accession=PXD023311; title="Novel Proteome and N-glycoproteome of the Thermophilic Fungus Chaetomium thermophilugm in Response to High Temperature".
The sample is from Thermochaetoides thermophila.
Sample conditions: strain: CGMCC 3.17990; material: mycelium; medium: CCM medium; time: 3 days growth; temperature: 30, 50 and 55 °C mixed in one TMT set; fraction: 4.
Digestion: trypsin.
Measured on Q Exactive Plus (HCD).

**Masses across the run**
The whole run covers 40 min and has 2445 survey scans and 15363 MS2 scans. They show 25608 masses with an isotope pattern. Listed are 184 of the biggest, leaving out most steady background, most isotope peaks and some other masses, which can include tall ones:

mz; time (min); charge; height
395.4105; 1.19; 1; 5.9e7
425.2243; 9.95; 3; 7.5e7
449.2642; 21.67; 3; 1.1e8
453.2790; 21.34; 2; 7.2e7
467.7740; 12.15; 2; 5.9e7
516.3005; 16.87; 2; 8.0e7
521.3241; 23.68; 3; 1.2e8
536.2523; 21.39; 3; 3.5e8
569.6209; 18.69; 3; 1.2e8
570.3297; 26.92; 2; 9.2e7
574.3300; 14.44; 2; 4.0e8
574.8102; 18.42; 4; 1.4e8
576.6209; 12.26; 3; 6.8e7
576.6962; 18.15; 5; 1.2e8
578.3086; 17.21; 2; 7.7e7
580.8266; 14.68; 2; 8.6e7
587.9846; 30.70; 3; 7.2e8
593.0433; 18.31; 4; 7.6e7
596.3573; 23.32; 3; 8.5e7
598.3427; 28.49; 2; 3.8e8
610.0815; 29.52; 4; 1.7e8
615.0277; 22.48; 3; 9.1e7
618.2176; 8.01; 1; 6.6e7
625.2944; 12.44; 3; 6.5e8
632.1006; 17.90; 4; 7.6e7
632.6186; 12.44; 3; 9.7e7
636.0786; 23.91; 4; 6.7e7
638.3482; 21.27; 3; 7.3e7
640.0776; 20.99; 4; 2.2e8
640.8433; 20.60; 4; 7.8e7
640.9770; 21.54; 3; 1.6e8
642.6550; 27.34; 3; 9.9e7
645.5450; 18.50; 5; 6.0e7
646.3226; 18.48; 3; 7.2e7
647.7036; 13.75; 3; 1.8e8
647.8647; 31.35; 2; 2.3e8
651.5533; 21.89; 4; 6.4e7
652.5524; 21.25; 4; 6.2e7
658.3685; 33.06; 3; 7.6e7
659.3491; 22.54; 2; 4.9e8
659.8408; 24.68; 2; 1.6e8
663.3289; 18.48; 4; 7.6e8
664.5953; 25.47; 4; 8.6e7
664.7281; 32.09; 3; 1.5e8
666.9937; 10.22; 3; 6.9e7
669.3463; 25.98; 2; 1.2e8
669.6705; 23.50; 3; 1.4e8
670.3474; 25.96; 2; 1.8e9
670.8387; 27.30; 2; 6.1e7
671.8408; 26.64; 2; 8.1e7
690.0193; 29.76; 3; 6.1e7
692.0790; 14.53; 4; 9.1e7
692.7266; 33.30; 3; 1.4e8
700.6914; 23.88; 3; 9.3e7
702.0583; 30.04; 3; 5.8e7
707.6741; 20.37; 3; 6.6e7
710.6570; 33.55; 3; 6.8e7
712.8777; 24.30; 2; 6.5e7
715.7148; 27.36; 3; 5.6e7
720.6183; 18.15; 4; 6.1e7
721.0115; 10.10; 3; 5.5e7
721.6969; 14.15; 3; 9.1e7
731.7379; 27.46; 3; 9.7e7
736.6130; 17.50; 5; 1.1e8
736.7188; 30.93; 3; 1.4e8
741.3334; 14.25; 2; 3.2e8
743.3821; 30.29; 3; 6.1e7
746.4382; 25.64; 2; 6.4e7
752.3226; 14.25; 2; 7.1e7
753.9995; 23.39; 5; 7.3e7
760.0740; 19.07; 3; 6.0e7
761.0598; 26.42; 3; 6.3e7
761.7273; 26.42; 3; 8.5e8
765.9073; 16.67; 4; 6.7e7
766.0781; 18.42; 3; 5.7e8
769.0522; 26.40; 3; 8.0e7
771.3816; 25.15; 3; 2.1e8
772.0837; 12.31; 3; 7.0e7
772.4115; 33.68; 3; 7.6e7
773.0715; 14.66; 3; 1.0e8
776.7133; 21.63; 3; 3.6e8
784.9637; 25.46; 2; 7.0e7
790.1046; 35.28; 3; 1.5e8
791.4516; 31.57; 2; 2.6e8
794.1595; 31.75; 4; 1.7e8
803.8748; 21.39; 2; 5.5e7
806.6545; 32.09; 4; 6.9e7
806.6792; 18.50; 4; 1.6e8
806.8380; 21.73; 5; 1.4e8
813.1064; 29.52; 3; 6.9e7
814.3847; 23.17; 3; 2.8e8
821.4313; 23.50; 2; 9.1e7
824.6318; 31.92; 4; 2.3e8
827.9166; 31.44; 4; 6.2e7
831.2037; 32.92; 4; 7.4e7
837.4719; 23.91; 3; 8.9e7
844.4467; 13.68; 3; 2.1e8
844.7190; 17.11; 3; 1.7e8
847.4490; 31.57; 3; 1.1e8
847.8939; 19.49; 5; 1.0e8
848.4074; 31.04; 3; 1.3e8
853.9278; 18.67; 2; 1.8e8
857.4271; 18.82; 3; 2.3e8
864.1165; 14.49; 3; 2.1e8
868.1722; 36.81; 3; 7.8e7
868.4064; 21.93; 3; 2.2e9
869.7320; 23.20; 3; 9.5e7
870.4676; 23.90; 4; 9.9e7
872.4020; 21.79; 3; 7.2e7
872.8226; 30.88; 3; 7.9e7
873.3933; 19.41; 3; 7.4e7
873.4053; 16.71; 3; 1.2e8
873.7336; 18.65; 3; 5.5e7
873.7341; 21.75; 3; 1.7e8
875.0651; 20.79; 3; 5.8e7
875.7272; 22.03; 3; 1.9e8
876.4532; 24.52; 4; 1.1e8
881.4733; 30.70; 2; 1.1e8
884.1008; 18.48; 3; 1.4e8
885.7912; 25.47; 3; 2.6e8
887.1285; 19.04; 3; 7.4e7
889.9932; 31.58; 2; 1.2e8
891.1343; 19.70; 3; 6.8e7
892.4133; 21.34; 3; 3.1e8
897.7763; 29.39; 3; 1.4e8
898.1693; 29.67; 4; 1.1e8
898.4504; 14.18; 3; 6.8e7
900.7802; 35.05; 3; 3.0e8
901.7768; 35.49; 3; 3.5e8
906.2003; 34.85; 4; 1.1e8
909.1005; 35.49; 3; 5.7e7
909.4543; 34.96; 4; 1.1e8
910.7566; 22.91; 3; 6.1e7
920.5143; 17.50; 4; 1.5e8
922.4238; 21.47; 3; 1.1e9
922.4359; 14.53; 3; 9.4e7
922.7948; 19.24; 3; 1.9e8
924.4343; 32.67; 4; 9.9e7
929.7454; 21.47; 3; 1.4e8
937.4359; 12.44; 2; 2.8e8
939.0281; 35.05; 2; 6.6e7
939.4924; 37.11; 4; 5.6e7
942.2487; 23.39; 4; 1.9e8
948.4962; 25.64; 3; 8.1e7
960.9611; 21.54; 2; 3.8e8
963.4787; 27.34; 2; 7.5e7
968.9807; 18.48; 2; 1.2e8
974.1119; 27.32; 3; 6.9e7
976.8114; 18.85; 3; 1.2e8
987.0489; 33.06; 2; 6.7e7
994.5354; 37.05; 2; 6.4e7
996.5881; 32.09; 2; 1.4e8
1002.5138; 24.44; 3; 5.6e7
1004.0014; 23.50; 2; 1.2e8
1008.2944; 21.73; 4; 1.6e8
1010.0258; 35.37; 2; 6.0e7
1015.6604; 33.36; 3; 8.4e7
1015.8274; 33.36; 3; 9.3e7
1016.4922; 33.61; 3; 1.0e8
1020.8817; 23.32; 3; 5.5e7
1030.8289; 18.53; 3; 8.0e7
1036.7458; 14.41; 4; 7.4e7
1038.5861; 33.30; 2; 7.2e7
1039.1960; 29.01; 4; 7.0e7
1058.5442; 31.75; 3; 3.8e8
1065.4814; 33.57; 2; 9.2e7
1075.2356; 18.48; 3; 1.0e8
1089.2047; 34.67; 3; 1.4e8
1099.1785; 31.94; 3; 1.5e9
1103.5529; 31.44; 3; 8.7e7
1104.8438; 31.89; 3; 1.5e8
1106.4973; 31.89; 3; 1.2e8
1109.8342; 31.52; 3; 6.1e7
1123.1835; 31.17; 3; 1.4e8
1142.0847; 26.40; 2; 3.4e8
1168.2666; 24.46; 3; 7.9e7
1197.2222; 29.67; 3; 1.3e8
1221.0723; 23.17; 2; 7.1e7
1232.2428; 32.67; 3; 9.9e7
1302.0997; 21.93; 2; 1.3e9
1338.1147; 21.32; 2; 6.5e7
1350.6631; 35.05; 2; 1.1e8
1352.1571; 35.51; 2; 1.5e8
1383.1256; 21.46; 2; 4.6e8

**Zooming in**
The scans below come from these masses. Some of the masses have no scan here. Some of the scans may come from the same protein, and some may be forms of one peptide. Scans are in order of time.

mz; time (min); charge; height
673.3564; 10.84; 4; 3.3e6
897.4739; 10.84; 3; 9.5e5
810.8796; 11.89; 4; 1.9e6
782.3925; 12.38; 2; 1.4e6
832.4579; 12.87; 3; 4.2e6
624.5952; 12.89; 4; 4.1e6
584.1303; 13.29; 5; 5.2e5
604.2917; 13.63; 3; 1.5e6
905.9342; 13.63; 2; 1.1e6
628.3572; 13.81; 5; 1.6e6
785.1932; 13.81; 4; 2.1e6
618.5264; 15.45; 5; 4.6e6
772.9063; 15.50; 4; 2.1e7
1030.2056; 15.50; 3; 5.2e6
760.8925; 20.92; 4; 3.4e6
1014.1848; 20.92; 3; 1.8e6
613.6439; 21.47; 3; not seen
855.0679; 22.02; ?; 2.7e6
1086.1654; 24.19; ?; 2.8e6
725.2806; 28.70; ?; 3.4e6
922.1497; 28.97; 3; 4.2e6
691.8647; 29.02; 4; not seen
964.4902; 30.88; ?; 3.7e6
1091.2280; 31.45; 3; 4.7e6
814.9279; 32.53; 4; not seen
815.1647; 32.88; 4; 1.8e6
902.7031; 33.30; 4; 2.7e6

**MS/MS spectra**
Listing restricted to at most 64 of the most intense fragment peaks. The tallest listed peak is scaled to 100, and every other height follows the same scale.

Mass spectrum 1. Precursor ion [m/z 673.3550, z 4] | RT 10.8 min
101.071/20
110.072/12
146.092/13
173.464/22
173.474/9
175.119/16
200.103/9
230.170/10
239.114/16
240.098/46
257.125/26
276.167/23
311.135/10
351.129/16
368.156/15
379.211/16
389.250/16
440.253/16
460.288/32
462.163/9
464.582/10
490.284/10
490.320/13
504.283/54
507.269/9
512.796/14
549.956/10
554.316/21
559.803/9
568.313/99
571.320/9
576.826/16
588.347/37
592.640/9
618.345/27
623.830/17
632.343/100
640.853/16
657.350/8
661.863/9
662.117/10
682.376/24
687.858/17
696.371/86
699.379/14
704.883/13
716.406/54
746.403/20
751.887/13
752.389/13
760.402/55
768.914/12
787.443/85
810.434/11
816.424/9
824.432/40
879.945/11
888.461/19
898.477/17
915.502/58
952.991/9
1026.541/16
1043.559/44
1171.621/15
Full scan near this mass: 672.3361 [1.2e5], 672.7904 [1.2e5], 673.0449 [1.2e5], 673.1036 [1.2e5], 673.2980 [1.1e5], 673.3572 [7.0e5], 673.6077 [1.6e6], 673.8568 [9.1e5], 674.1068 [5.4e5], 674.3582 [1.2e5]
Annotation: 175.119 y1+, 276.167 y2+, 389.250 y3+, 460.288 y4+, 588.347 y5+, 716.406 y6+, 787.443 y7+, 915.502 y8+, 1043.559 y9+, 1171.621 y10+, 440.253 b5++, 504.283 b6++, 568.313 b7++, 379.211 b7+++, 632.343 b8++, 696.371 b9++, 464.582 b9+++, 760.402 b10++, 507.269 b10+++, 824.432 b11++, 549.956 b11+++, 888.461 b12++, 592.640 b12+++, 571.320 y5-NH3+, 699.379 y6-NH3+, 898.477 y8-NH3+, 1026.541 y9-NH3+, 559.803 b7-NH3++, 623.830 b8-NH3++, 687.858 b9-NH3++, 751.887 b10-NH3++, 879.945 b12-NH3++, 200.103 int(QA), 257.125 int(QQ), 101.071 imm Q, 110.072 imm H, 230.170 cleaved tag, 752.389 b10-NH3++ isotope
Sequence: (+229.16)-RVHEQQQQQQQQQAQQAITR, probability 99%
Source protein: Glycosyltransferase family 28 N-terminal domain-containing protein (CTHT_0053400, G0SDY0, Chaetomium thermophilum)

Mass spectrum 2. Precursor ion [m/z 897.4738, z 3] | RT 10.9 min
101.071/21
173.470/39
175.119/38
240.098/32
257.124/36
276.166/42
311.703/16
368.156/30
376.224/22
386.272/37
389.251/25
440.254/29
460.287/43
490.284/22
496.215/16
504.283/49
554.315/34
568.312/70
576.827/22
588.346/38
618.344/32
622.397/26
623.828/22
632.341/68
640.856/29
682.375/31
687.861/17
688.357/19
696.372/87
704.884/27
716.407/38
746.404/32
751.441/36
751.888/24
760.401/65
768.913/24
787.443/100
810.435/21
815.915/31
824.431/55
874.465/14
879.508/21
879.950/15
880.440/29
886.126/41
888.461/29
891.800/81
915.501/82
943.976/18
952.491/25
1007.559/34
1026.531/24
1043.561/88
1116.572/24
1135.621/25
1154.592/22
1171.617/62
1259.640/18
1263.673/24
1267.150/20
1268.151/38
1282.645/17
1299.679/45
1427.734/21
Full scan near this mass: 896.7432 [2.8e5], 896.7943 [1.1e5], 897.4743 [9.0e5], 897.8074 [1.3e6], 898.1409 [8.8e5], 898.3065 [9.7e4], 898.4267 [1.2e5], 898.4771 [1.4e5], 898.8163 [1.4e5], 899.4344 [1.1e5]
The same neutral mass as scan 1, in a different charge state and at about the same time. Shared peaks include scan 1's y3+, y4+, y5+, y6+, y7+, y8+, y9+ and y10+.
Annotation: 175.119 y1+, 276.166 y2+, 389.251 y3+, 460.287 y4+, 588.346 y5+, 716.407 y6+, 787.443 y7+, 915.501 y8+, 1043.561 y9+, 1171.617 y10+, 1299.679 y11+, 1427.734 y12+, 386.272 b1+, 622.397 b3+, 311.703 b3++, 751.441 b4+, 376.224 b4++, 879.508 b5+, 440.254 b5++, 1007.559 b6+, 504.283 b6++, 1135.621 b7+, 568.312 b7++, 1263.673 b8+, 632.341 b8++, 696.372 b9++, 760.401 b10++, 824.431 b11++, 888.461 b12++, 952.491 b13++, 1026.531 y9-NH3+, 1154.592 y10-NH3+, 1282.645 y11-NH3+, 623.828 b8-NH3++, 687.861 b9-NH3++, 751.888 b10-NH3++, 815.915 b11-NH3++, 879.950 b12-NH3++, 943.976 b13-NH3++, 891.800 prec-NH3+++, 257.124 int(QQ), 101.071 imm Q, 688.357 b9-NH3++ isotope
Sequence: (+229.16)-RVHEQQQQQQQQQAQQAITR, probability 99%
Source protein: Glycosyltransferase family 28 N-terminal domain-containing protein (CTHT_0053400, G0SDY0, Chaetomium thermophilum)

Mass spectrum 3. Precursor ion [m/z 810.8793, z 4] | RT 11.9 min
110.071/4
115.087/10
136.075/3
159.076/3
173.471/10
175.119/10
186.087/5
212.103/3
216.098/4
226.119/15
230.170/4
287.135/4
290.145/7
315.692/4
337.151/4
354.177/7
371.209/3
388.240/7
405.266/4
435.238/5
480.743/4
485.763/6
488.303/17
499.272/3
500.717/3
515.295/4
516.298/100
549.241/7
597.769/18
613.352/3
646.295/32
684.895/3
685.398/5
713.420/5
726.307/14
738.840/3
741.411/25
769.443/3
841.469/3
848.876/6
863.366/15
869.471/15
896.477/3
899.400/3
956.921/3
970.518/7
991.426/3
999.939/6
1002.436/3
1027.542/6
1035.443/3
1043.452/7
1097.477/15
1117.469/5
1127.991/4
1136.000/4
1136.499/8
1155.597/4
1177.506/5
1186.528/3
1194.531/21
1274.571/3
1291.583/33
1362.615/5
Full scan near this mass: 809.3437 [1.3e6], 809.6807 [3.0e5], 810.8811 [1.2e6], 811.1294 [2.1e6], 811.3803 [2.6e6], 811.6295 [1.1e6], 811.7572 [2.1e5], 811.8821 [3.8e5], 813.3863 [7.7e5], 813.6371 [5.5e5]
Annotation: 175.119 y1+, 290.145 y2+, 726.307 y6+, 863.366 y7+, 500.717 y8++, 1097.477 y9+, 549.241 y9++, 1194.531 y10+, 597.769 y10++, 1291.583 y11+, 646.295 y11++, 1362.615 y12+, 738.840 y13++, 848.876 y15++, 899.400 y16++, 999.939 y18++, 1043.452 y19++, 1136.000 y21++, 1186.528 y22++, 388.240 b2+, 516.298 b3+, 613.352 b4+, 741.411 b5+, 869.471 b6+, 970.518 b7+, 1027.542 b8+, 1155.597 b9+, 1177.506 y10-NH3+, 991.426 y18-NH3++, 499.272 b3-NH3+, 488.303 a3+, 713.420 a5+, 841.469 a6+, 159.076 int(TG), 186.087 int(GQ), 216.098 int(QS), 226.119 int(QP), 287.135 int(QTG), 354.177 int(QPQ), 110.071 imm H, 136.075 imm Y, 230.170 cleaved tag, 1136.499 y21++ isotope
Sequence: (+229.16)-TGQPQQTGQSSNTGYNAPPPHHGSYEDR, probability 99%
Source protein: RRM domain-containing protein (CTHT_0048550, G0SB16, Chaetomium thermophilum)

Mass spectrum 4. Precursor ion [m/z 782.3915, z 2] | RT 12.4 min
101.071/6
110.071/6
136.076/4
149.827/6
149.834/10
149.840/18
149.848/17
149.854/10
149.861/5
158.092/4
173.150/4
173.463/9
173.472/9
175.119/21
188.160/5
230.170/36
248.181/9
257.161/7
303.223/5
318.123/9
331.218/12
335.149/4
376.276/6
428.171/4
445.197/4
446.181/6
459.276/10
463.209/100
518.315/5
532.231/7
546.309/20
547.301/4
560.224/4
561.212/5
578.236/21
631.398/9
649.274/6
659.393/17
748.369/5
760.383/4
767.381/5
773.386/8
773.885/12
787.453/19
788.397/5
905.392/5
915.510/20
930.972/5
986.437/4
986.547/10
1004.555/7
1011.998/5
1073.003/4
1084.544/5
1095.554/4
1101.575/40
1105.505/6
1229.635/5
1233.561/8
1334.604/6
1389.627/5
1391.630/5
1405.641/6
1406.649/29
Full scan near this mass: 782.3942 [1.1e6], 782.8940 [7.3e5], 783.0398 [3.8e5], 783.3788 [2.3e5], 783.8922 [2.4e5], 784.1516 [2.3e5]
Annotation: 175.119 y1+, 335.149 y2+, 463.209 y3+, 578.236 y4+, 649.274 y5+, 905.392 y7+, 1105.505 y9+, 1233.561 y10+, 331.218 b1+, 459.276 b2+, 546.309 b3+, 659.393 b4+, 787.453 b5+, 915.510 b6+, 986.547 b7+, 1101.575 b8+, 1229.635 b9+, 158.092 y1-NH3+, 318.123 y2-NH3+, 445.197 y3-H2O+, 446.181 y3-NH3+, 560.224 y4-H2O+, 561.212 y4-NH3+, 1084.544 b8-NH3+, 303.223 a1+, 518.315 a3+, 631.398 a4+, 773.386 prec-H2O++, 773.885 prec-NH3++, 101.071 imm Q, 230.170 cleaved tag
Sequence: (+229.16)-TQSIQQAN(+0.98)QC(+57.02)R, probability 99%
Source protein: CBM1 domain-containing protein (CTHT_0021880, G0S3N4, Chaetomium thermophilum)

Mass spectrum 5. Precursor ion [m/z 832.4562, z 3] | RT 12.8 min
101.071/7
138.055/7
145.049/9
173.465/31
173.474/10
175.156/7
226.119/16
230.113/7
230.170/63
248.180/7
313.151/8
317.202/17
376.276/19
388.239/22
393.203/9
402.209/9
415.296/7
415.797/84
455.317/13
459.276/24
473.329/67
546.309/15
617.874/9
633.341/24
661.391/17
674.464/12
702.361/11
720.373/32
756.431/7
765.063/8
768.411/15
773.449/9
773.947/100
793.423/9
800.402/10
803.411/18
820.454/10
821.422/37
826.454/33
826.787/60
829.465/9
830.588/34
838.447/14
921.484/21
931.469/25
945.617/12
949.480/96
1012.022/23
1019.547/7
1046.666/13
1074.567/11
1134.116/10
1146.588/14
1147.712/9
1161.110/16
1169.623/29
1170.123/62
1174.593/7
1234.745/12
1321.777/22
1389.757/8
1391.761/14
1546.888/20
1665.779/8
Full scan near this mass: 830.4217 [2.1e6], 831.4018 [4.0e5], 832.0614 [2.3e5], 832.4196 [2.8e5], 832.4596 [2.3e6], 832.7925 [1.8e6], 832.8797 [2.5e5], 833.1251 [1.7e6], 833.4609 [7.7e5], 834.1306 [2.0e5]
Annotation: 376.276 y1+, 473.329 y2+, 830.588 y3+, 415.797 y3++, 945.617 y4+, 1046.666 y5+, 1147.712 y6+, 1234.745 y7+, 617.874 y7++, 1321.777 y8+, 661.391 y8++, 1546.888 y10+, 773.947 y10++, 317.202 b1+, 388.239 b2+, 459.276 b3+, 546.309 b4+, 633.341 b5+, 720.373 b6+, 821.422 b7+, 949.480 b8+, 1174.593 b10+, 1665.779 b15+, 1012.022 b16++, 455.317 y2-H2O+, 829.465 y11-NH3++, 702.361 b6-H2O+, 803.411 b7-H2O+, 931.469 b8-H2O+, 793.423 a7+, 921.484 a8+, 826.454 prec-H2O+++, 826.787 prec-NH3+++, 226.119 int(QP), 230.113 int(TQ), 313.151 int(PQS), 101.071 imm Q, 230.170 cleaved tag
Sequence: (+229.16)-SAASSSTQPQSSTTDK(+229.16)PK(+229.16), probability 99%
Source protein: Uncharacterized protein (CTHT_0055160, G0SBX7, Chaetomium thermophilum)

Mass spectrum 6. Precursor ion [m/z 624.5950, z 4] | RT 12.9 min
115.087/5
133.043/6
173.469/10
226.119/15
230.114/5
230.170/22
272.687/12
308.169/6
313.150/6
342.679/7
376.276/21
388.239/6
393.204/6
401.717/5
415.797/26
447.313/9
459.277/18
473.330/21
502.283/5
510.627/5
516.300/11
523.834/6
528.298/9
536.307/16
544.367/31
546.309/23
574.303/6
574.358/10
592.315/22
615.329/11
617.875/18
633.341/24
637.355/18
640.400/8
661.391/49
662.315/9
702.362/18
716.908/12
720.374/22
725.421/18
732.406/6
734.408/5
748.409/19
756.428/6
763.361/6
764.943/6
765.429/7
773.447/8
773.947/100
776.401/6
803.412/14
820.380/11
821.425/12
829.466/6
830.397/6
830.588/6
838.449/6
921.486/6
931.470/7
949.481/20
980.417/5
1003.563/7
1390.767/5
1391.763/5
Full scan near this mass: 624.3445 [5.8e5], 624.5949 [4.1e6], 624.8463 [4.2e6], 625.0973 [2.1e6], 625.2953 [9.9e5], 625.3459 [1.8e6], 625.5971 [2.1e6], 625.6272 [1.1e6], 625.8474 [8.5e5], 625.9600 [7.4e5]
The same neutral mass as scan 5, at another charge and at about the same time. Recurring here: scan 5's b8+, y1+, y2+, y3+, y3++, y7++, y8++ and y10++.
Annotation: 376.276 y1+, 473.330 y2+, 830.588 y3+, 415.797 y3++, 523.834 y5++, 574.358 y6++, 617.875 y7++, 661.391 y8++, 725.421 y9++, 773.947 y10++, 516.300 y10+++, 388.239 b2+, 459.277 b3+, 546.309 b4+, 633.341 b5+, 720.374 b6+, 821.425 b7+, 949.481 b8+, 716.908 y9-NH3++, 764.943 y10-H2O++, 765.429 y10-NH3++, 829.466 y11-NH3++, 528.298 b4-H2O+, 615.329 b5-H2O+, 702.362 b6-H2O+, 803.412 b7-H2O+, 931.470 b8-H2O+, 921.486 a8+, 226.119 int(QP), 230.114 int(TQ), 313.150 int(PQS), 230.170 cleaved tag
Sequence: (+229.16)-SAASSSTQPQSSTTDK(+229.16)PK(+229.16), probability 99%
Source protein: Uncharacterized protein (CTHT_0055160, G0SBX7, Chaetomium thermophilum)

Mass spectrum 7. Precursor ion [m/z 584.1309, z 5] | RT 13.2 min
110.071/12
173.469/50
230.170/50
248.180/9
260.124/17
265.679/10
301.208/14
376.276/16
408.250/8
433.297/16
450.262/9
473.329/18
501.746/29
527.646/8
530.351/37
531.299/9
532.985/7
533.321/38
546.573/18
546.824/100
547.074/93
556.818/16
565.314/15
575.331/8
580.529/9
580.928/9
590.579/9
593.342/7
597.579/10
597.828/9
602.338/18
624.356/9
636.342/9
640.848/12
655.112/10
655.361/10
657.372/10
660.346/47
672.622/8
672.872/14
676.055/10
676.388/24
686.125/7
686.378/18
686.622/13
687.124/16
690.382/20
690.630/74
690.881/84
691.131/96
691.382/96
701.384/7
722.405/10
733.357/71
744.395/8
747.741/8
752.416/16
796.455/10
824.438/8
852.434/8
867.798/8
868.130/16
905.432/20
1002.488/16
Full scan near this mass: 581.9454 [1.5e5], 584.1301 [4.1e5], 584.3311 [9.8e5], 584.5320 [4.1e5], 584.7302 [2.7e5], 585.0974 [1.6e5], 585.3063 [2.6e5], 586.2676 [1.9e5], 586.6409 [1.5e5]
Annotation: 376.276 y1+, 433.297 y2+, 530.351 y3+, 265.679 y3++, 408.250 y5++, 556.818 y8++, 533.321 y10+++, 301.208 b1+, 531.299 b3+, 733.357 b5+, 660.346 b9++, 602.338 b11+++, 701.384 b14+++, 580.529 prec-H2O^5, 230.170 cleaved tag
Sequence: (+229.16)-ATESN(+0.98)GGK(+229.16)DQK(+229.16)PAEREPGK(+229.16), probability 95%
Source protein: Uncharacterized protein (CTHT_0055160, G0SBX7, Chaetomium thermophilum)

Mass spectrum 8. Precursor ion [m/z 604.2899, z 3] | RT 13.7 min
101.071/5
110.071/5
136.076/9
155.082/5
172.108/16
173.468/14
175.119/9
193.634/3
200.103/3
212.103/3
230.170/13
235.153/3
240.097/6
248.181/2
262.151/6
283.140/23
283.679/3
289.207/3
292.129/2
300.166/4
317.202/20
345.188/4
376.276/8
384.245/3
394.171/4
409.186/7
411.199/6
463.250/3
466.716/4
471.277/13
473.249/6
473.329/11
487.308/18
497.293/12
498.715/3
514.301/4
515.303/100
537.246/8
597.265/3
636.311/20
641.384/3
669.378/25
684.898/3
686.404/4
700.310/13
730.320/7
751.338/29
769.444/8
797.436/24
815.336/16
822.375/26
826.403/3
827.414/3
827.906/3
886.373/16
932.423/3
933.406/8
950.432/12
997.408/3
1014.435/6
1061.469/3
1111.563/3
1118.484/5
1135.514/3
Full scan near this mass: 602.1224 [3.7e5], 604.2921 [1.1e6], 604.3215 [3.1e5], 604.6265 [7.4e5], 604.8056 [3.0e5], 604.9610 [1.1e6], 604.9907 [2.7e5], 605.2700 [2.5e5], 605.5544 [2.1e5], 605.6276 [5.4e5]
Annotation: 175.119 y1+, 262.151 y2+, 409.186 y3+, 537.246 y4+, 700.310 y5+, 815.336 y6+, 886.373 y7+, 1014.435 y8+, 317.202 b1+, 515.303 b3+, 669.378 b5+, 797.436 b6+, 1111.563 b9+, 345.188 y3-CH4SO+, 473.249 y4-CH4SO+, 636.311 y5-CH4SO+, 751.338 y6-CH4SO+, 822.375 y7-CH4SO+, 950.432 y8-CH4SO+, 997.408 y8-NH3+, 498.715 y8-H2O++, 1135.514 y10-CH4SO+, 497.293 b3-H2O+, 289.207 a1+, 487.308 a3+, 641.384 a5+, 769.444 a6+, 155.082 int(PG), 172.108 int(QA-CO), 200.103 int(QA), 283.140 int(PGQ), 292.129 int(YQ), 411.199 int(PGQQ), 597.265 int(PGQQAD), 101.071 imm Q, 136.076 imm Y, 230.170 cleaved tag
Sequence: (+229.16)-SPTPGQQADYQM(+15.99)SR, probability 99%
Source protein: Amidophosphoribosyltransferase-like protein (CTHT_0065840, G0SGC6, Chaetomium thermophilum)

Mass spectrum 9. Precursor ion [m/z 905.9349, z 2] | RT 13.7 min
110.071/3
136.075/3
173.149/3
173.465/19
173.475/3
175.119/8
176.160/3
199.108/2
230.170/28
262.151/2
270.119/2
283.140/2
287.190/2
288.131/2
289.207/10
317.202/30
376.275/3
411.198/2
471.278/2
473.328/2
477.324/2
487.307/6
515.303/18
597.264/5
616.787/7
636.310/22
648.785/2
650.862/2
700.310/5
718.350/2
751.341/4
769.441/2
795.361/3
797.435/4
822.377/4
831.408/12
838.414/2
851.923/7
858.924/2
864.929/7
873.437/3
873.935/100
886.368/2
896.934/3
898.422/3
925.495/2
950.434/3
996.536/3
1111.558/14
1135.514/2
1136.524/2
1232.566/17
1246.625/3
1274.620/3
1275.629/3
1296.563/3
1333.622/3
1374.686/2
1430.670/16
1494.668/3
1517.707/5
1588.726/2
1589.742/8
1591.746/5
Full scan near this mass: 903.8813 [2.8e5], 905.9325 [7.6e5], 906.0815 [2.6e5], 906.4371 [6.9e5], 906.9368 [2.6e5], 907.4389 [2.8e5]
Same neutral mass as scan 8, in a different charge state and at about the same time. The peaks in common include that scan's b1+, b3+, b6+, b9+, y1+, y2+, y5+ and y7+.
Annotation: 175.119 y1+, 262.151 y2+, 700.310 y5+, 886.368 y7+, 1296.563 y11+, 648.785 y11++, 1494.668 y13+, 317.202 b1+, 515.303 b3+, 797.435 b6+, 925.495 b7+, 996.536 b8+, 1111.558 b9+, 1274.620 b10+, 636.310 y5-CH4SO+, 751.341 y6-CH4SO+, 822.377 y7-CH4SO+, 950.434 y8-CH4SO+, 1135.514 y10-CH4SO+, 1232.566 y11-CH4SO+, 616.787 y11-CH4SO++, 1430.670 y13-CH4SO+, 289.207 a1+, 487.307 a3+, 769.441 a6+, 1246.625 a10+, 873.935 prec-CH4SO++, 896.934 prec-H2O++, 283.140 int(PGQ), 411.198 int(PGQQ), 597.264 int(PGQQAD), 136.075 imm Y, 230.170 cleaved tag, 1136.524 y10-CH4SO+ isotope, 1275.629 b10+ isotope
Sequence: (+229.16)-SPTPGQQADYQM(+15.99)SR, probability 99%
Source protein: Amidophosphoribosyltransferase-like protein (CTHT_0065840, G0SGC6, Chaetomium thermophilum)

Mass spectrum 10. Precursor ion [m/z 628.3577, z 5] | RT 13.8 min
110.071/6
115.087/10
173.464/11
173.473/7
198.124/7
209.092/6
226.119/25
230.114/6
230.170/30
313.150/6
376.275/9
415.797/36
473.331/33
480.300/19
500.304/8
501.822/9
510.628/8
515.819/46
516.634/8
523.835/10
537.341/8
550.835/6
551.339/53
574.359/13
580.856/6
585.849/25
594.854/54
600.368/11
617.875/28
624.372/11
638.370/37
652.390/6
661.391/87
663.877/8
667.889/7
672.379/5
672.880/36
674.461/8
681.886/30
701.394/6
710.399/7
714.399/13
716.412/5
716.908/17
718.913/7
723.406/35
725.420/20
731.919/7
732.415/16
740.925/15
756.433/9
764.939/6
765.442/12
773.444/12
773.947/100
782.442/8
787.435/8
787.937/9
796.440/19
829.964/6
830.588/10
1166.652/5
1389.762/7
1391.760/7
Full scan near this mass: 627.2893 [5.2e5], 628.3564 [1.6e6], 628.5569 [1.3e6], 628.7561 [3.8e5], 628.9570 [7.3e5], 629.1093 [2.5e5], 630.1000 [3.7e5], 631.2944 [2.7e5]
Relative to scan 6, this peptide measures about 642.40 Da heavier. Shared peaks include that scan's y3+, y3++, y5++, y6++, y7++, y8++, y9++ and y10++.
Annotation: 376.275 y1+, 473.331 y2+, 830.588 y3+, 415.797 y3++, 523.835 y5++, 574.359 y6++, 617.875 y7++, 661.391 y8++, 725.420 y9++, 773.947 y10++, 674.461 b2+, 480.300 b5++, 515.819 b6++, 551.339 b7++, 594.854 b8++, 638.370 b9++, 681.886 b10++, 732.415 b11++, 796.440 b12++, 652.390 y8-H2O++, 716.412 y9-H2O++, 716.908 y9-NH3++, 764.939 y10-H2O++, 585.849 b8-H2O++, 672.880 b10-H2O++, 723.406 b11-H2O++, 787.435 b12-H2O++, 198.124 int(QP-CO), 226.119 int(QP), 230.114 int(TQ), 313.150 int(PQS), 230.170 cleaved tag, 787.937 b12-H2O++ isotope
Sequence: (+229.16)-SK(+229.16)PTSAASSSTQPQSSTTDK(+229.16)PK(+229.16), probability 99%
Source protein: Uncharacterized protein (CTHT_0055160, G0SBX7, Chaetomium thermophilum)

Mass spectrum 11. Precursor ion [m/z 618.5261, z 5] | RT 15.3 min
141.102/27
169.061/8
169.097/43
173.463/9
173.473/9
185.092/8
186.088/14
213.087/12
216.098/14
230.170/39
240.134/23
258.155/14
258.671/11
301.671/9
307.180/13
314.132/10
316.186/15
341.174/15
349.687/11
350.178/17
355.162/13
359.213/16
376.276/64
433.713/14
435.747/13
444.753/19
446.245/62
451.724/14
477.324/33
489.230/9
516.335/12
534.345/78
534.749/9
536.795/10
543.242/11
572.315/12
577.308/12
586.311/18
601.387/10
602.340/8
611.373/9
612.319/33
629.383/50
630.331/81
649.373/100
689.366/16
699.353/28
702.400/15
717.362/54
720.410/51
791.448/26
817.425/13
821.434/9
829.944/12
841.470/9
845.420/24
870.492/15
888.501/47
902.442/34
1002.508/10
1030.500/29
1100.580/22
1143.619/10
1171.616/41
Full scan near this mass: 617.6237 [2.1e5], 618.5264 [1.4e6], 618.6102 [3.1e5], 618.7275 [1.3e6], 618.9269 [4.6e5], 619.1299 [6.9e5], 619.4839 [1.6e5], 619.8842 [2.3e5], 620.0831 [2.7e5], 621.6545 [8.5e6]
Annotation: 376.276 y1+, 477.324 y2+, 534.345 y3+, 649.373 y4+, 720.410 y5+, 791.448 y6+, 888.501 y7+, 444.753 y7++, 359.213 b1+, 446.245 b2+, 630.331 b4+, 717.362 b5+, 845.420 b6+, 902.442 b7+, 1030.500 b8+, 829.944 b12++, 516.335 y3-H2O+, 258.671 y3-H2O++, 316.186 y4-H2O++, 702.400 y5-H2O+, 870.492 y7-H2O+, 435.747 y7-H2O++, 1100.580 y10-NH3+, 612.319 b4-H2O+, 699.353 b5-H2O+, 821.434 b12-NH3++, 602.340 a4+, 689.366 a5+, 817.425 a6+, 1002.508 a8+, 141.102 int(AP-CO), 169.097 int(AP), 185.092 int(SP), 186.088 int(QG), 213.087 int(PD), 216.098 int(SQ), 240.134 int(AAP), 314.132 int(PDT), 355.162 int(PAAN(+0.98)), 543.242 int(PDTSAA), 629.383 int(PSSK(+229.16)), 230.170 cleaved tag
Sequence: (+229.16)-ESPSSQGQPSSK(+229.16)PDTSAAPAAN(+0.98)GTK(+229.16), probability 99%
Source protein: Uncharacterized protein (CTHT_0055160, G0SBX7, Chaetomium thermophilum)

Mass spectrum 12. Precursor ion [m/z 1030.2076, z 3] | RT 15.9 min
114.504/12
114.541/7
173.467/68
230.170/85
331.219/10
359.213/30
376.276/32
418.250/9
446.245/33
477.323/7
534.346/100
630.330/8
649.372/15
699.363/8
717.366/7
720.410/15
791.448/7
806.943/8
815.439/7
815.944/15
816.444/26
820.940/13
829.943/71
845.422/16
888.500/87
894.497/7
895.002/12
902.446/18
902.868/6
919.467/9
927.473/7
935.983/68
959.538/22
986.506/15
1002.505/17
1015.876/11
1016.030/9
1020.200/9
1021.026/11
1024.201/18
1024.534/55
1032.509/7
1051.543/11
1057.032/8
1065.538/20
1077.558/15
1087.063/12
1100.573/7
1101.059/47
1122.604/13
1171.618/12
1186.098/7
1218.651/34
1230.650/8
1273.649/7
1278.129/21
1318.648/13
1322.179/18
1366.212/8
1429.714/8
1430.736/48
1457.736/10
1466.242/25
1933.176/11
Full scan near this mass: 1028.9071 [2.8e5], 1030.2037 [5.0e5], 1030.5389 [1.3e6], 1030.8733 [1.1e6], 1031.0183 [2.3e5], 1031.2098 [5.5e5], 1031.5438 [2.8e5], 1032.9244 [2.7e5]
Same neutral mass as scan 11, in a different charge state. Shared peaks include scan 11's b12++, y1+, y2+, y3+, y4+, y5+, y6+ and y7+.
Annotation: 376.276 y1+, 477.323 y2+, 534.346 y3+, 649.372 y4+, 720.410 y5+, 791.448 y6+, 888.500 y7+, 959.538 y8+, 1218.651 y11+, 1430.736 y13+, 894.497 y14++, 1122.604 y19++, 1273.649 y22++, 1322.179 y23++, 359.213 b1+, 446.245 b2+, 630.330 b4+, 717.366 b5+, 845.422 b6+, 902.446 b7+, 829.943 b12++, 935.983 b14++, 986.506 b15++, 1065.538 b17++, 1101.059 b18++, 1278.129 b22++, 1100.573 y10-NH3+, 820.940 b12-H2O++, 927.473 b14-NH3++, 1021.026 b16-H2O++, 1057.032 b17-NH3++, 331.219 a1+, 418.250 a2+, 1024.201 prec-H2O+++, 1024.534 prec-NH3+++, 230.170 cleaved tag, 895.002 y14++ isotope
Sequence: (+229.16)-ESPSSQGQPSSK(+229.16)PDTSAAPAAN(+0.98)GTK(+229.16), probability 99%
Source protein: Uncharacterized protein (CTHT_0055160, G0SBX7, Chaetomium thermophilum)

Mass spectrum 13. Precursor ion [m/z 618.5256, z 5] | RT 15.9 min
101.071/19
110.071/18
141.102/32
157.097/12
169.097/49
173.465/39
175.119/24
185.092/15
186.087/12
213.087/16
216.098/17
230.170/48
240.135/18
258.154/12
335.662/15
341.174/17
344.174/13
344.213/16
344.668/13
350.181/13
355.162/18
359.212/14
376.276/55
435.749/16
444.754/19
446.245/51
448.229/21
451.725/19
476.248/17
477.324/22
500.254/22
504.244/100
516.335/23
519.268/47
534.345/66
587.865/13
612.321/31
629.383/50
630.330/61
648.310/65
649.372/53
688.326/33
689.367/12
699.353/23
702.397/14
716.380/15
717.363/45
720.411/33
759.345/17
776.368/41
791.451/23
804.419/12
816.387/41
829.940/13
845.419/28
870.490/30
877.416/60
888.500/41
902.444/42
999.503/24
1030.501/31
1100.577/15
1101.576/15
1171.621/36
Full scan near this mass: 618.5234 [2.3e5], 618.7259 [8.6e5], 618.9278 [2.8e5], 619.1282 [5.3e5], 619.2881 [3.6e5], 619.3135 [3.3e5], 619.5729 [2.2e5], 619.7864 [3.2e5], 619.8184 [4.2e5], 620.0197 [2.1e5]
The same precursor as scan 11. Recurring here: that scan's y1+, y2+, y3+, y4+, y5+, y6+, y7+ and y7++.
Annotation: 376.276 y1+, 477.324 y2+, 534.345 y3+, 649.372 y4+, 720.411 y5+, 791.451 y6+, 888.500 y7+, 444.754 y7++, 359.212 b1+, 446.245 b2+, 630.330 b4+, 717.363 b5+, 845.419 b6+, 902.444 b7+, 1030.501 b8+, 829.940 b12++, 516.335 y3-H2O+, 702.397 y5-H2O+, 870.490 y7-H2O+, 435.749 y7-H2O++, 1100.577 y10-NH3+, 612.321 b4-H2O+, 699.353 b5-H2O+, 689.367 a5+, 141.102 int(AP-CO), 157.097 int(SP-CO), 169.097 int(AP), 185.092 int(SP), 186.087 int(QG), 213.087 int(PD), 216.098 int(SQ), 240.135 int(AAP), 355.162 int(PAAN(+0.98)), 629.383 int(PSSK(+229.16)), 101.071 imm Q, 230.170 cleaved tag, 1101.576 y10-NH3+ isotope
Sequence: (+229.16)-ESPSSQGQPSSK(+229.16)PDTSAAPAAN(+0.98)GTK(+229.16), probability 99%
Source protein: Uncharacterized protein (CTHT_0055160, G0SBX7, Chaetomium thermophilum)

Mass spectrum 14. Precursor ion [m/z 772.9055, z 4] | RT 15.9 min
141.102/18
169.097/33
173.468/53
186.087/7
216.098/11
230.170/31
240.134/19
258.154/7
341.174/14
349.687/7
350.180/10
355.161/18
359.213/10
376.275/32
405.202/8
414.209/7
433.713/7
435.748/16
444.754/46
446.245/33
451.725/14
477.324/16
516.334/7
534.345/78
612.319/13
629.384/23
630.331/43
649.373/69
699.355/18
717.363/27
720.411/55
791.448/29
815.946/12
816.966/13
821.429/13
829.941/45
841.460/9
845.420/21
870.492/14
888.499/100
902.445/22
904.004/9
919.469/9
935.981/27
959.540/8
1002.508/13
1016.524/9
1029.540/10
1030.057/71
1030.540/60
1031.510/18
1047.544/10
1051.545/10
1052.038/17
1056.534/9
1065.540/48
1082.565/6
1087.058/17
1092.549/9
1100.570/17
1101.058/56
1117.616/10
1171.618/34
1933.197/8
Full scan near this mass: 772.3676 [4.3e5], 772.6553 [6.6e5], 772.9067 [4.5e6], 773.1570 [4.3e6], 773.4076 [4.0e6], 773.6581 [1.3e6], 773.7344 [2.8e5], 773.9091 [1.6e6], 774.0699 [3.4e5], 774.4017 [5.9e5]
The same neutral mass as scan 11, in a different charge state. Recurring here: that scan's y1+, y2+, y3+, y4+, y5+, y6+, y7+ and y7++.
Annotation: 376.275 y1+, 477.324 y2+, 534.345 y3+, 649.373 y4+, 720.411 y5+, 791.448 y6+, 888.499 y7+, 444.754 y7++, 959.540 y8+, 1117.616 y10+, 1030.057 y17++, 359.213 b1+, 446.245 b2+, 630.331 b4+, 717.363 b5+, 845.420 b6+, 902.445 b7+, 829.941 b12++, 935.981 b14++, 1065.540 b17++, 1101.058 b18++, 516.334 y3-H2O+, 870.492 y7-H2O+, 435.748 y7-H2O++, 1100.570 y10-NH3+, 612.319 b4-H2O+, 699.355 b5-H2O+, 821.429 b12-NH3++, 1056.534 b17-H2O++, 1092.549 b18-NH3++, 141.102 int(AP-CO), 169.097 int(AP), 186.087 int(QG), 216.098 int(SQ), 240.134 int(AAP), 355.161 int(PAAN(+0.98)), 629.384 int(PSSK(+229.16)), 841.460 int(PSSK(+229.16)PD), 230.170 cleaved tag
Sequence: (+229.16)-ESPSSQGQPSSK(+229.16)PDTSAAPAAN(+0.98)GTK(+229.16), probability 99%
Source protein: Uncharacterized protein (CTHT_0055160, G0SBX7, Chaetomium thermophilum)

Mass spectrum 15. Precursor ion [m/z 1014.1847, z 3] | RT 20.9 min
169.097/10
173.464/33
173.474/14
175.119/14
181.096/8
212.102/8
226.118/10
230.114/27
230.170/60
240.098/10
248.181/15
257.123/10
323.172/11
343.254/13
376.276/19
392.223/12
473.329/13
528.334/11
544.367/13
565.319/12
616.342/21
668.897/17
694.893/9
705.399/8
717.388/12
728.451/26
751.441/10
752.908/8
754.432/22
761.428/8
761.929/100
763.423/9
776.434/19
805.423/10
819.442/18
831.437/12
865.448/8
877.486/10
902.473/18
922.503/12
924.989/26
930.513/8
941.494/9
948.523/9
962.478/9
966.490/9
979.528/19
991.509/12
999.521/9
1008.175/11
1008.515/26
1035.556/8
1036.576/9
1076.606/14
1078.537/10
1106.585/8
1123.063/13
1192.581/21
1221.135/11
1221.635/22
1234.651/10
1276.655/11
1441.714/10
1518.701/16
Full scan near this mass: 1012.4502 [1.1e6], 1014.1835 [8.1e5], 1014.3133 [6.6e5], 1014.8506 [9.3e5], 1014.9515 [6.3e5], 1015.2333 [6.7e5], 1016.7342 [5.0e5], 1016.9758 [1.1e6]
Annotation: 376.276 y1+, 922.503 y7+, 979.528 y8+, 668.897 y9++, 761.929 y11++, 819.442 y12++, 924.989 y14++, 343.254 b1+, 805.423 b7+, 991.509 b8+, 1078.537 b9+, 1192.581 b10+, 1518.701 b13+, 1008.175 prec-H2O+++, 1008.515 prec-NH3+++, 230.170 cleaved tag
Sequence: (+229.16)-LSGGSSSWSNPNN(+0.98)GEK(+229.16)GPSSTSSK(+229.16), probability 85%; else another sequence or form, probability 15%
Source protein: Peroxisomal membrane protein PEX14 (CTHT_0043690, G0S8W7, Chaetomium thermophilum)

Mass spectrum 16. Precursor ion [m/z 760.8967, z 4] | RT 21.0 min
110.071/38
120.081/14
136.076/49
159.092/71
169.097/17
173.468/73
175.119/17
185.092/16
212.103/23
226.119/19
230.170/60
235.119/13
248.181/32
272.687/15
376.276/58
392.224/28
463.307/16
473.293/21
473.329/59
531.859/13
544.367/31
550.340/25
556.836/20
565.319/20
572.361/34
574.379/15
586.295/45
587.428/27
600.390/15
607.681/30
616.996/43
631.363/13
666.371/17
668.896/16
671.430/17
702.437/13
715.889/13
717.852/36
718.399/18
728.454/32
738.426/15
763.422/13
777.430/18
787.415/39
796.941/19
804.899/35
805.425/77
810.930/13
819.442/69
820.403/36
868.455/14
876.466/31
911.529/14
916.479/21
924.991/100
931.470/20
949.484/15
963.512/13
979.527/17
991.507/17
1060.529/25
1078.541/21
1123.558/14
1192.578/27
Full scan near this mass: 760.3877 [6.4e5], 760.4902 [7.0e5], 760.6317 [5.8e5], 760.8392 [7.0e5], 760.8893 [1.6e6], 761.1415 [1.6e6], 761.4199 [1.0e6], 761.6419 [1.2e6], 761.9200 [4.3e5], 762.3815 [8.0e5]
The same neutral mass as scan 15, at another charge and at about the same time. The peaks in common include that scan's b8+, b9+, b10+, y1+, y8+, y9++, y12++ and y14++.
Annotation: 376.276 y1+, 463.307 y2+, 550.340 y3+, 738.426 y5+, 979.527 y8+, 668.896 y9++, 819.442 y12++, 876.466 y13++, 924.991 y14++, 616.996 y14+++, 631.363 b5+, 718.399 b6+, 805.425 b7+, 991.507 b8+, 1078.541 b9+, 1192.578 b10+, 810.930 y12-NH3++, 916.479 y14-NH3++, 787.415 b7-H2O+, 1060.529 b9-H2O+, 777.430 a7+, 963.512 a8+, 185.092 int(PS), 212.103 int(NP), 159.092 imm W, 230.170 cleaved tag
Sequence: (+229.16)-LSGGSSSWSNPNN(+0.98)GEK(+229.16)GPSSTSSK(+229.16), probability 90%
Source protein: Peroxisomal membrane protein PEX14 (CTHT_0043690, G0S8W7, Chaetomium thermophilum)

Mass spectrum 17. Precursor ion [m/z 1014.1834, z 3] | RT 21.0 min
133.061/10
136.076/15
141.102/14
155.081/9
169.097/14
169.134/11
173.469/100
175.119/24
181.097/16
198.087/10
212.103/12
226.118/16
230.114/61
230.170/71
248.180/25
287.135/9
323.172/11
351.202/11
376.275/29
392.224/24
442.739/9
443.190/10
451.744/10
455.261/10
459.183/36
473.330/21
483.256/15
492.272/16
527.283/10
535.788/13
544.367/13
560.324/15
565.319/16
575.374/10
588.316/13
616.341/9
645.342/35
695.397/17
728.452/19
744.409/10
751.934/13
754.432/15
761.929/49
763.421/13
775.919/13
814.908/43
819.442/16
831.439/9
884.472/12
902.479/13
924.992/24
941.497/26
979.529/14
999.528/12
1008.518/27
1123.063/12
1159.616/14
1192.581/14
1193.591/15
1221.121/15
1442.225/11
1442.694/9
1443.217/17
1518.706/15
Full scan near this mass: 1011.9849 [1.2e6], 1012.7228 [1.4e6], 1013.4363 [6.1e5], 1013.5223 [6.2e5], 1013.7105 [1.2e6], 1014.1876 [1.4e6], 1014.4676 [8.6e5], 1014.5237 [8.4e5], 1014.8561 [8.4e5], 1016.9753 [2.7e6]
Annotation: 376.275 y1+, 979.529 y8+, 761.929 y11++, 819.442 y12++, 924.992 y14++, 1192.581 b10+, 1518.706 b13+, 1008.518 prec-NH3+++, 230.170 cleaved tag, 1193.591 b10+ isotope
Sequence: (+229.16)-LSGGSSSWSNPNN(+0.98)GEK(+229.16)GPSSTSSK(+229.16), probability 45%; else another sequence or form, probability 55%
Source protein: Peroxisomal membrane protein PEX14 (CTHT_0043690, G0S8W7, Chaetomium thermophilum), if the peptide is right

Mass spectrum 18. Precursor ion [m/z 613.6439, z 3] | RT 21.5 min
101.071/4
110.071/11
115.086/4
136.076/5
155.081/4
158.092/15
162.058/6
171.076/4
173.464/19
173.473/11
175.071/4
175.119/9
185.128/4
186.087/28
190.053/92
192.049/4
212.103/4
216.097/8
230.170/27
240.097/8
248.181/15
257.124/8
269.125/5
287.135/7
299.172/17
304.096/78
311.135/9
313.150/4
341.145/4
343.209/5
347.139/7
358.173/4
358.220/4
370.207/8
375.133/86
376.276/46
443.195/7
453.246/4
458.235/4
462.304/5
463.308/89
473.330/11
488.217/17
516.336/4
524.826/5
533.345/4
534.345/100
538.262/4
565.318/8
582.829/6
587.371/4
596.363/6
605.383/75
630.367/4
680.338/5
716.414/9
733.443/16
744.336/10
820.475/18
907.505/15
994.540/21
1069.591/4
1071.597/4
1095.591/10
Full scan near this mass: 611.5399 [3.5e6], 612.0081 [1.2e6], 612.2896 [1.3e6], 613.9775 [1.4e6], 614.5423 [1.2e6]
Annotation: 376.276 y1+, 463.308 y2+, 534.345 y3+, 605.383 y4+, 733.443 y5+, 820.475 y6+, 907.505 y7+, 994.540 y8+, 1095.591 y9+, 190.053 b1+, 304.096 b2+, 375.133 b3+, 488.217 b4+, 744.336 b7+, 516.336 y3-H2O+, 587.371 y4-H2O+, 716.414 y5-NH3+, 358.220 y5-H2O++, 240.097 b2-CH4SO+, 311.135 b3-CH4SO+, 680.338 b7-CH4SO+, 162.058 a1+, 347.139 a3+, 158.092 int(NA-CO), 175.071 int(SS), 185.128 int(AL), 186.087 int(NA), 216.097 int(SQ), 257.124 int(ANA), 269.125 int(NAT-H2O), 287.135 int(NAT), 299.172 int(NAL), 358.173 int(ANAT), 370.207 int(NALA), 101.071 imm Q, 230.170 cleaved tag
Sequence: (+42.01)-M(+15.99)NALANATSSSQAASK(+229.16), probability 99%
Source protein: adenine phosphoribosyltransferase (CTHT_0058720, G0SCX6, Chaetomium thermophilum)

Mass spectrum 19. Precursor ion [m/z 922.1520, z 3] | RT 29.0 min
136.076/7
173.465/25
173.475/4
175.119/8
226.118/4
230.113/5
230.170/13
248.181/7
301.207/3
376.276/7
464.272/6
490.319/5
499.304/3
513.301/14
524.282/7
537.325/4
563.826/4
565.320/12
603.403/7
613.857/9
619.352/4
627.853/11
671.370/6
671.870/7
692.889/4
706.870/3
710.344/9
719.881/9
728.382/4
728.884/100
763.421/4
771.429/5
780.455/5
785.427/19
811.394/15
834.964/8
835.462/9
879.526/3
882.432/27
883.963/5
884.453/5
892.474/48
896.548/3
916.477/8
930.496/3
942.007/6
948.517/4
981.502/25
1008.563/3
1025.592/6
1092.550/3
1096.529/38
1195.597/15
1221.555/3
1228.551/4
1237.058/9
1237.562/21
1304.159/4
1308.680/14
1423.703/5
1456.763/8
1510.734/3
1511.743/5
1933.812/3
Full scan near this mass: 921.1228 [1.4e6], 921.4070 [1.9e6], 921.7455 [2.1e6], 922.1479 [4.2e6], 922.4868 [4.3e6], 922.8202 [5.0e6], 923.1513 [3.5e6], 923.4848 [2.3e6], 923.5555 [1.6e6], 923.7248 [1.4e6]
Annotation: 175.119 y1+, 524.282 y4+, 710.344 y6+, 811.394 y7+, 882.432 y8+, 981.502 y9+, 1096.529 y10+, 1195.597 y11+, 1308.680 y12+, 1423.703 y13+, 1510.734 y14+, 896.548 b7+, 1025.592 b8+, 513.301 b8++, 563.826 b9++, 627.853 b10++, 671.370 b11++, 1456.763 b12+, 728.884 b12++, 785.427 b13++, 834.964 b14++, 892.474 b15++, 942.007 b16++, 780.455 b6-NH3+, 879.526 b7-NH3+, 1008.563 b8-NH3+, 719.881 b12-H2O++, 883.963 b15-NH3++, 916.477 prec-NH3+++, 230.113 int(TQ), 136.076 imm Y, 230.170 cleaved tag, 671.870 b11++ isotope, 835.462 b14++ isotope, 1511.743 y14+ isotope
Sequence: (+229.16)-GRPGTVVETQSDLVDVATGEVYSR, probability 99%
Source protein: Uncharacterized protein (CTHT_0073170, G0SHS2, Chaetomium thermophilum)

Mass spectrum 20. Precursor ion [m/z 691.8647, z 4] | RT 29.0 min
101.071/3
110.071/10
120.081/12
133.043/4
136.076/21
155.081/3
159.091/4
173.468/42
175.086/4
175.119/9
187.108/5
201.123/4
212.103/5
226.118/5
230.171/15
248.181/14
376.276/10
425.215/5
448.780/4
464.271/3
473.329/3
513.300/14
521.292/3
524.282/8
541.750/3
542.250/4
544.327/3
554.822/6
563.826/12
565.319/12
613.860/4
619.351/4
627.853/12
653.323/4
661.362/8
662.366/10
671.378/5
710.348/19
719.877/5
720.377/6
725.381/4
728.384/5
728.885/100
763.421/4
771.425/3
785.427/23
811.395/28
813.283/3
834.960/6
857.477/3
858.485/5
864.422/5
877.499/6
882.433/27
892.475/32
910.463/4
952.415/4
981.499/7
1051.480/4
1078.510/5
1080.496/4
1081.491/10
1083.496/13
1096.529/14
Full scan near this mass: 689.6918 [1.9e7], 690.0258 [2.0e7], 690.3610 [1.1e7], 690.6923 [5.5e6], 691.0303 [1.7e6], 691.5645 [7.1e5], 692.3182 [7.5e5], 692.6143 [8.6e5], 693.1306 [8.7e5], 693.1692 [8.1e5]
Same neutral mass as scan 19, in a different charge state and at about the same time. Shared peaks include that scan's b15++, y1+, y4+, y6+, y7+, y8+, y9+ and y10+.
Annotation: 175.119 y1+, 425.215 y3+, 524.282 y4+, 653.323 y5+, 710.348 y6+, 811.395 y7+, 882.433 y8+, 981.499 y9+, 1096.529 y10+, 448.780 b7++, 513.300 b8++, 563.826 b9++, 627.853 b10++, 728.885 b12++, 785.427 b13++, 834.960 b14++, 892.475 b15++, 864.422 y8-H2O+, 1078.510 y10-H2O+, 554.822 b9-H2O++, 662.366 b11-H2O++, 719.877 b12-H2O++, 720.377 b12-NH3++, 155.081 int(PG), 201.123 int(TV), 101.071 imm Q, 136.076 imm Y, 230.171 cleaved tag
Sequence: (+229.16)-GRPGTVVETQSDLVDVATGEVYSR, probability 99%
Source protein: Uncharacterized protein (CTHT_0073170, G0SHS2, Chaetomium thermophilum)

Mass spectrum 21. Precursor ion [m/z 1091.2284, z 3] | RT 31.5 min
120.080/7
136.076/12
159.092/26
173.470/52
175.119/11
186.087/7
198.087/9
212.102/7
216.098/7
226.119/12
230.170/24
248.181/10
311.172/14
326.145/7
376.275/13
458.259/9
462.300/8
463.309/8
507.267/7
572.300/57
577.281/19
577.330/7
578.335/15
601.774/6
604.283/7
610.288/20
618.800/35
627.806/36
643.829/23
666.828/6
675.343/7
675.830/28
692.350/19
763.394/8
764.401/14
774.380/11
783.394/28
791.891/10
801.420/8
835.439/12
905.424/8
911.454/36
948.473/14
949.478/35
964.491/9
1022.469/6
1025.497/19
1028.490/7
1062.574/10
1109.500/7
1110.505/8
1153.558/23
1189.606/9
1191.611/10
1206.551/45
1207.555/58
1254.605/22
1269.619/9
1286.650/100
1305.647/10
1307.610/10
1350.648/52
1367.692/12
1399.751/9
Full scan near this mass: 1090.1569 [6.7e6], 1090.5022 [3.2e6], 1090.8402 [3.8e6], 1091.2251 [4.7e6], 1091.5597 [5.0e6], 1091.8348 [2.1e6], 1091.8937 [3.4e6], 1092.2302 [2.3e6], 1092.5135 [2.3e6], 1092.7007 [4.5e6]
Annotation: 175.119 y1+, 1028.490 y9+, 1350.648 y12+, 675.830 y12++, 458.259 b2+, 572.300 b3+, 783.394 b5+, 911.454 b6+, 1025.497 b7+, 1153.558 b8+, 1254.605 b9+, 1367.692 b10+, 801.420 y8-CH4SO+, 964.491 y9-CH4SO+, 1286.650 y12-CH4SO+, 643.829 y12-CH4SO++, 666.828 y12-H2O++, 326.145 int(NNP), 136.076 imm Y, 230.170 cleaved tag
Sequence: (+229.16)-NNNPNQNQTLQSILIPPQYGGLSM(+15.99)TQR, probability 90%
Source protein: ubiquitinyl hydrolase 1 (CTHT_0061210, G0SF90, Chaetomium thermophilum)

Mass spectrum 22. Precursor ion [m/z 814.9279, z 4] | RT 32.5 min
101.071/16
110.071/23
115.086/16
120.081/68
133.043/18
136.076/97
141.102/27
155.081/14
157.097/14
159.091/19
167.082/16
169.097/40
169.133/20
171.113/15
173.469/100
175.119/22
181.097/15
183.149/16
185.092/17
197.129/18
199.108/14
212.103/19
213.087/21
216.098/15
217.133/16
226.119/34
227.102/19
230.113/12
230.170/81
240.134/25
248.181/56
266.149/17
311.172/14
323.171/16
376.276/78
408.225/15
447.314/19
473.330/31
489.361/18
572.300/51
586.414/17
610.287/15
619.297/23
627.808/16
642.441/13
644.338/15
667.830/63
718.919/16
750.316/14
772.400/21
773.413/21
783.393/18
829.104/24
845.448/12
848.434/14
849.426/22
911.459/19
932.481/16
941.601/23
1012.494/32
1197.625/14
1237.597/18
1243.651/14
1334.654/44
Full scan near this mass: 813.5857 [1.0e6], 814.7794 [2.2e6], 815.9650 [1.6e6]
Annotation: 175.119 y1+, 849.426 y8+, 1012.494 y9+, 1237.597 y11+, 619.297 y11++, 1334.654 y12+, 667.830 y12++, 572.300 b3+, 783.393 b5+, 911.459 b6+, 772.400 y14-NH3++, 323.171 int(PPQ), 101.071 imm Q, 136.076 imm Y, 230.170 cleaved tag
Sequence: (+229.16)-NNNPNQNQTLQSILIPPQYGGLSMTQR as its M+1 isotope, probability 90%
Source protein: ubiquitinyl hydrolase 1 (CTHT_0061210, G0SF90, Chaetomium thermophilum)

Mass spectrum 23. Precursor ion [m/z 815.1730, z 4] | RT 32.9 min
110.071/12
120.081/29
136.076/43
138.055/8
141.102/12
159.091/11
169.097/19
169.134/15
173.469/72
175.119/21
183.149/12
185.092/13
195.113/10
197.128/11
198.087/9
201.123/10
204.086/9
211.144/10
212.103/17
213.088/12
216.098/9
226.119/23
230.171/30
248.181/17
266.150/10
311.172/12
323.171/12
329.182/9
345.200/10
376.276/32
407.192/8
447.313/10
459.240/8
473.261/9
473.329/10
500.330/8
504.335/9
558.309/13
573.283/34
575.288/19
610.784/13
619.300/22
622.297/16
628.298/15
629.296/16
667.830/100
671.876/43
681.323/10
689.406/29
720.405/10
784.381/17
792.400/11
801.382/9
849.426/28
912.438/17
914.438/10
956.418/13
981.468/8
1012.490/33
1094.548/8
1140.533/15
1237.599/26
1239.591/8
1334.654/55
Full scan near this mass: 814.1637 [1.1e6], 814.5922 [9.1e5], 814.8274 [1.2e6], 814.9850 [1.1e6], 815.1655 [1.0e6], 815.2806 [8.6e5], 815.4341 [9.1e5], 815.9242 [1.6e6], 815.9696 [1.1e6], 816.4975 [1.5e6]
Annotation: 175.119 y1+, 622.297 y5+, 792.400 y7+, 849.426 y8+, 1012.490 y9+, 1237.599 y11+, 619.300 y11++, 1334.654 y12+, 667.830 y12++, 345.200 b1+, 459.240 b2+, 573.283 b3+, 784.381 b5+, 912.438 b6+, 610.784 y11-NH3++, 311.172 int(LQS-H2O), 323.171 int(PPQ), 329.182 int(LQS), 136.076 imm Y, 230.171 cleaved tag
Sequence: (+229.16)-N(+0.98)NNPNQNQTLQSILIPPQYGGLSMTQR as its M+1 isotope, probability 90%
Source protein: ubiquitinyl hydrolase 1 (CTHT_0061210, G0SF90, Chaetomium thermophilum)

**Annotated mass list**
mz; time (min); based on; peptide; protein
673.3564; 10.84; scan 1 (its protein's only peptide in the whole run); (+229.16)-RVHEQQQQQQQQQAQQAITR; Glycosyltransferase family 28 N-terminal domain-containing protein (G0SDY0) (rests on one peptide)
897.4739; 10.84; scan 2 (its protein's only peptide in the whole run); (+229.16)-RVHEQQQQQQQQQAQQAITR; Glycosyltransferase family 28 N-terminal domain-containing protein (G0SDY0) (rests on one peptide)
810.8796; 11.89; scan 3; (+229.16)-TGQPQQTGQSSNTGYNAPPPHHGSYEDR; RRM domain-containing protein (G0SB16)
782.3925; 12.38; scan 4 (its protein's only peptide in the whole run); (+229.16)-TQSIQQAN(+0.98)QC(+57.02)R; CBM1 domain-containing protein (G0S3N4) (rests on one peptide)
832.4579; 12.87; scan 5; (+229.16)-SAASSSTQPQSSTTDK(+229.16)PK(+229.16); Uncharacterized protein (G0SBX7)
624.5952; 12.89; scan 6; (+229.16)-SAASSSTQPQSSTTDK(+229.16)PK(+229.16); Uncharacterized protein (G0SBX7)
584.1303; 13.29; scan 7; (+229.16)-ATESN(+0.98)GGK(+229.16)DQK(+229.16)PAEREPGK(+229.16); Uncharacterized protein (G0SBX7)
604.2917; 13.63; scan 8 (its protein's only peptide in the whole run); (+229.16)-SPTPGQQADYQM(+15.99)SR; Amidophosphoribosyltransferase-like protein (G0SGC6) (rests on one peptide)
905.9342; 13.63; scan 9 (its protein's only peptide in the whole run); (+229.16)-SPTPGQQADYQM(+15.99)SR; Amidophosphoribosyltransferase-like protein (G0SGC6) (rests on one peptide)
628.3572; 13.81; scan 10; (+229.16)-SK(+229.16)PTSAASSSTQPQSSTTDK(+229.16)PK(+229.16); Uncharacterized protein (G0SBX7)
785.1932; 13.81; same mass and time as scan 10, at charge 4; (+229.16)-SK(+229.16)PTSAASSSTQPQSSTTDK(+229.16)PK(+229.16); Uncharacterized protein (G0SBX7)
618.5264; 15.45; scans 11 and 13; (+229.16)-ESPSSQGQPSSK(+229.16)PDTSAAPAAN(+0.98)GTK(+229.16); Uncharacterized protein (G0SBX7)
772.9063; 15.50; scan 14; (+229.16)-ESPSSQGQPSSK(+229.16)PDTSAAPAAN(+0.98)GTK(+229.16); Uncharacterized protein (G0SBX7)
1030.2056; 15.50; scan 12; (+229.16)-ESPSSQGQPSSK(+229.16)PDTSAAPAAN(+0.98)GTK(+229.16); Uncharacterized protein (G0SBX7)
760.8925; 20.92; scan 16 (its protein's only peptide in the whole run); (+229.16)-LSGGSSSWSNPNN(+0.98)GEK(+229.16)GPSSTSSK(+229.16); Peroxisomal membrane protein PEX14 (G0S8W7) (rests on one peptide)
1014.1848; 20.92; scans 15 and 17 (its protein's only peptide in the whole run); (+229.16)-LSGGSSSWSNPNN(+0.98)GEK(+229.16)GPSSTSSK(+229.16); Peroxisomal membrane protein PEX14 (G0S8W7) (rests on one peptide)
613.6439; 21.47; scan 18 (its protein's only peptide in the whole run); (+42.01)-M(+15.99)NALANATSSSQAASK(+229.16); adenine phosphoribosyltransferase (G0SCX6) (rests on one peptide)
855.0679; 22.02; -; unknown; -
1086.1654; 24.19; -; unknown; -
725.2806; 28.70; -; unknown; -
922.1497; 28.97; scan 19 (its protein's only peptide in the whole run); (+229.16)-GRPGTVVETQSDLVDVATGEVYSR; Uncharacterized protein (G0SHS2) (rests on one peptide)
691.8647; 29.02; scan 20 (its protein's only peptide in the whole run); (+229.16)-GRPGTVVETQSDLVDVATGEVYSR; Uncharacterized protein (G0SHS2) (rests on one peptide)
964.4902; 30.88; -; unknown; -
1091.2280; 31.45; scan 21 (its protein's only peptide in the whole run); (+229.16)-NNNPNQNQTLQSILIPPQYGGLSM(+15.99)TQR; ubiquitinyl hydrolase 1 (G0SF90) (rests on one peptide)
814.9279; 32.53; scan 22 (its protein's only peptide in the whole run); (+229.16)-NNNPNQNQTLQSILIPPQYGGLSMTQR as its M+1 isotope; ubiquitinyl hydrolase 1 (G0SF90) (rests on one peptide)
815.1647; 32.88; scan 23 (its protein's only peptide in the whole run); (+229.16)-N(+0.98)NNPNQNQTLQSILIPPQYGGLSMTQR as its M+1 isotope; ubiquitinyl hydrolase 1 (G0SF90) (rests on one peptide)
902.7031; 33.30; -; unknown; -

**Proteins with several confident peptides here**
- Scans 5, 6, 7, 10, 11, 12, 13 and 14: 4 peptides of Uncharacterized protein (CTHT_0055160, G0SBX7, Chaetomium thermophilum). These scans cover residues 122-146, 163-181 and 436-457 of its 605 residues.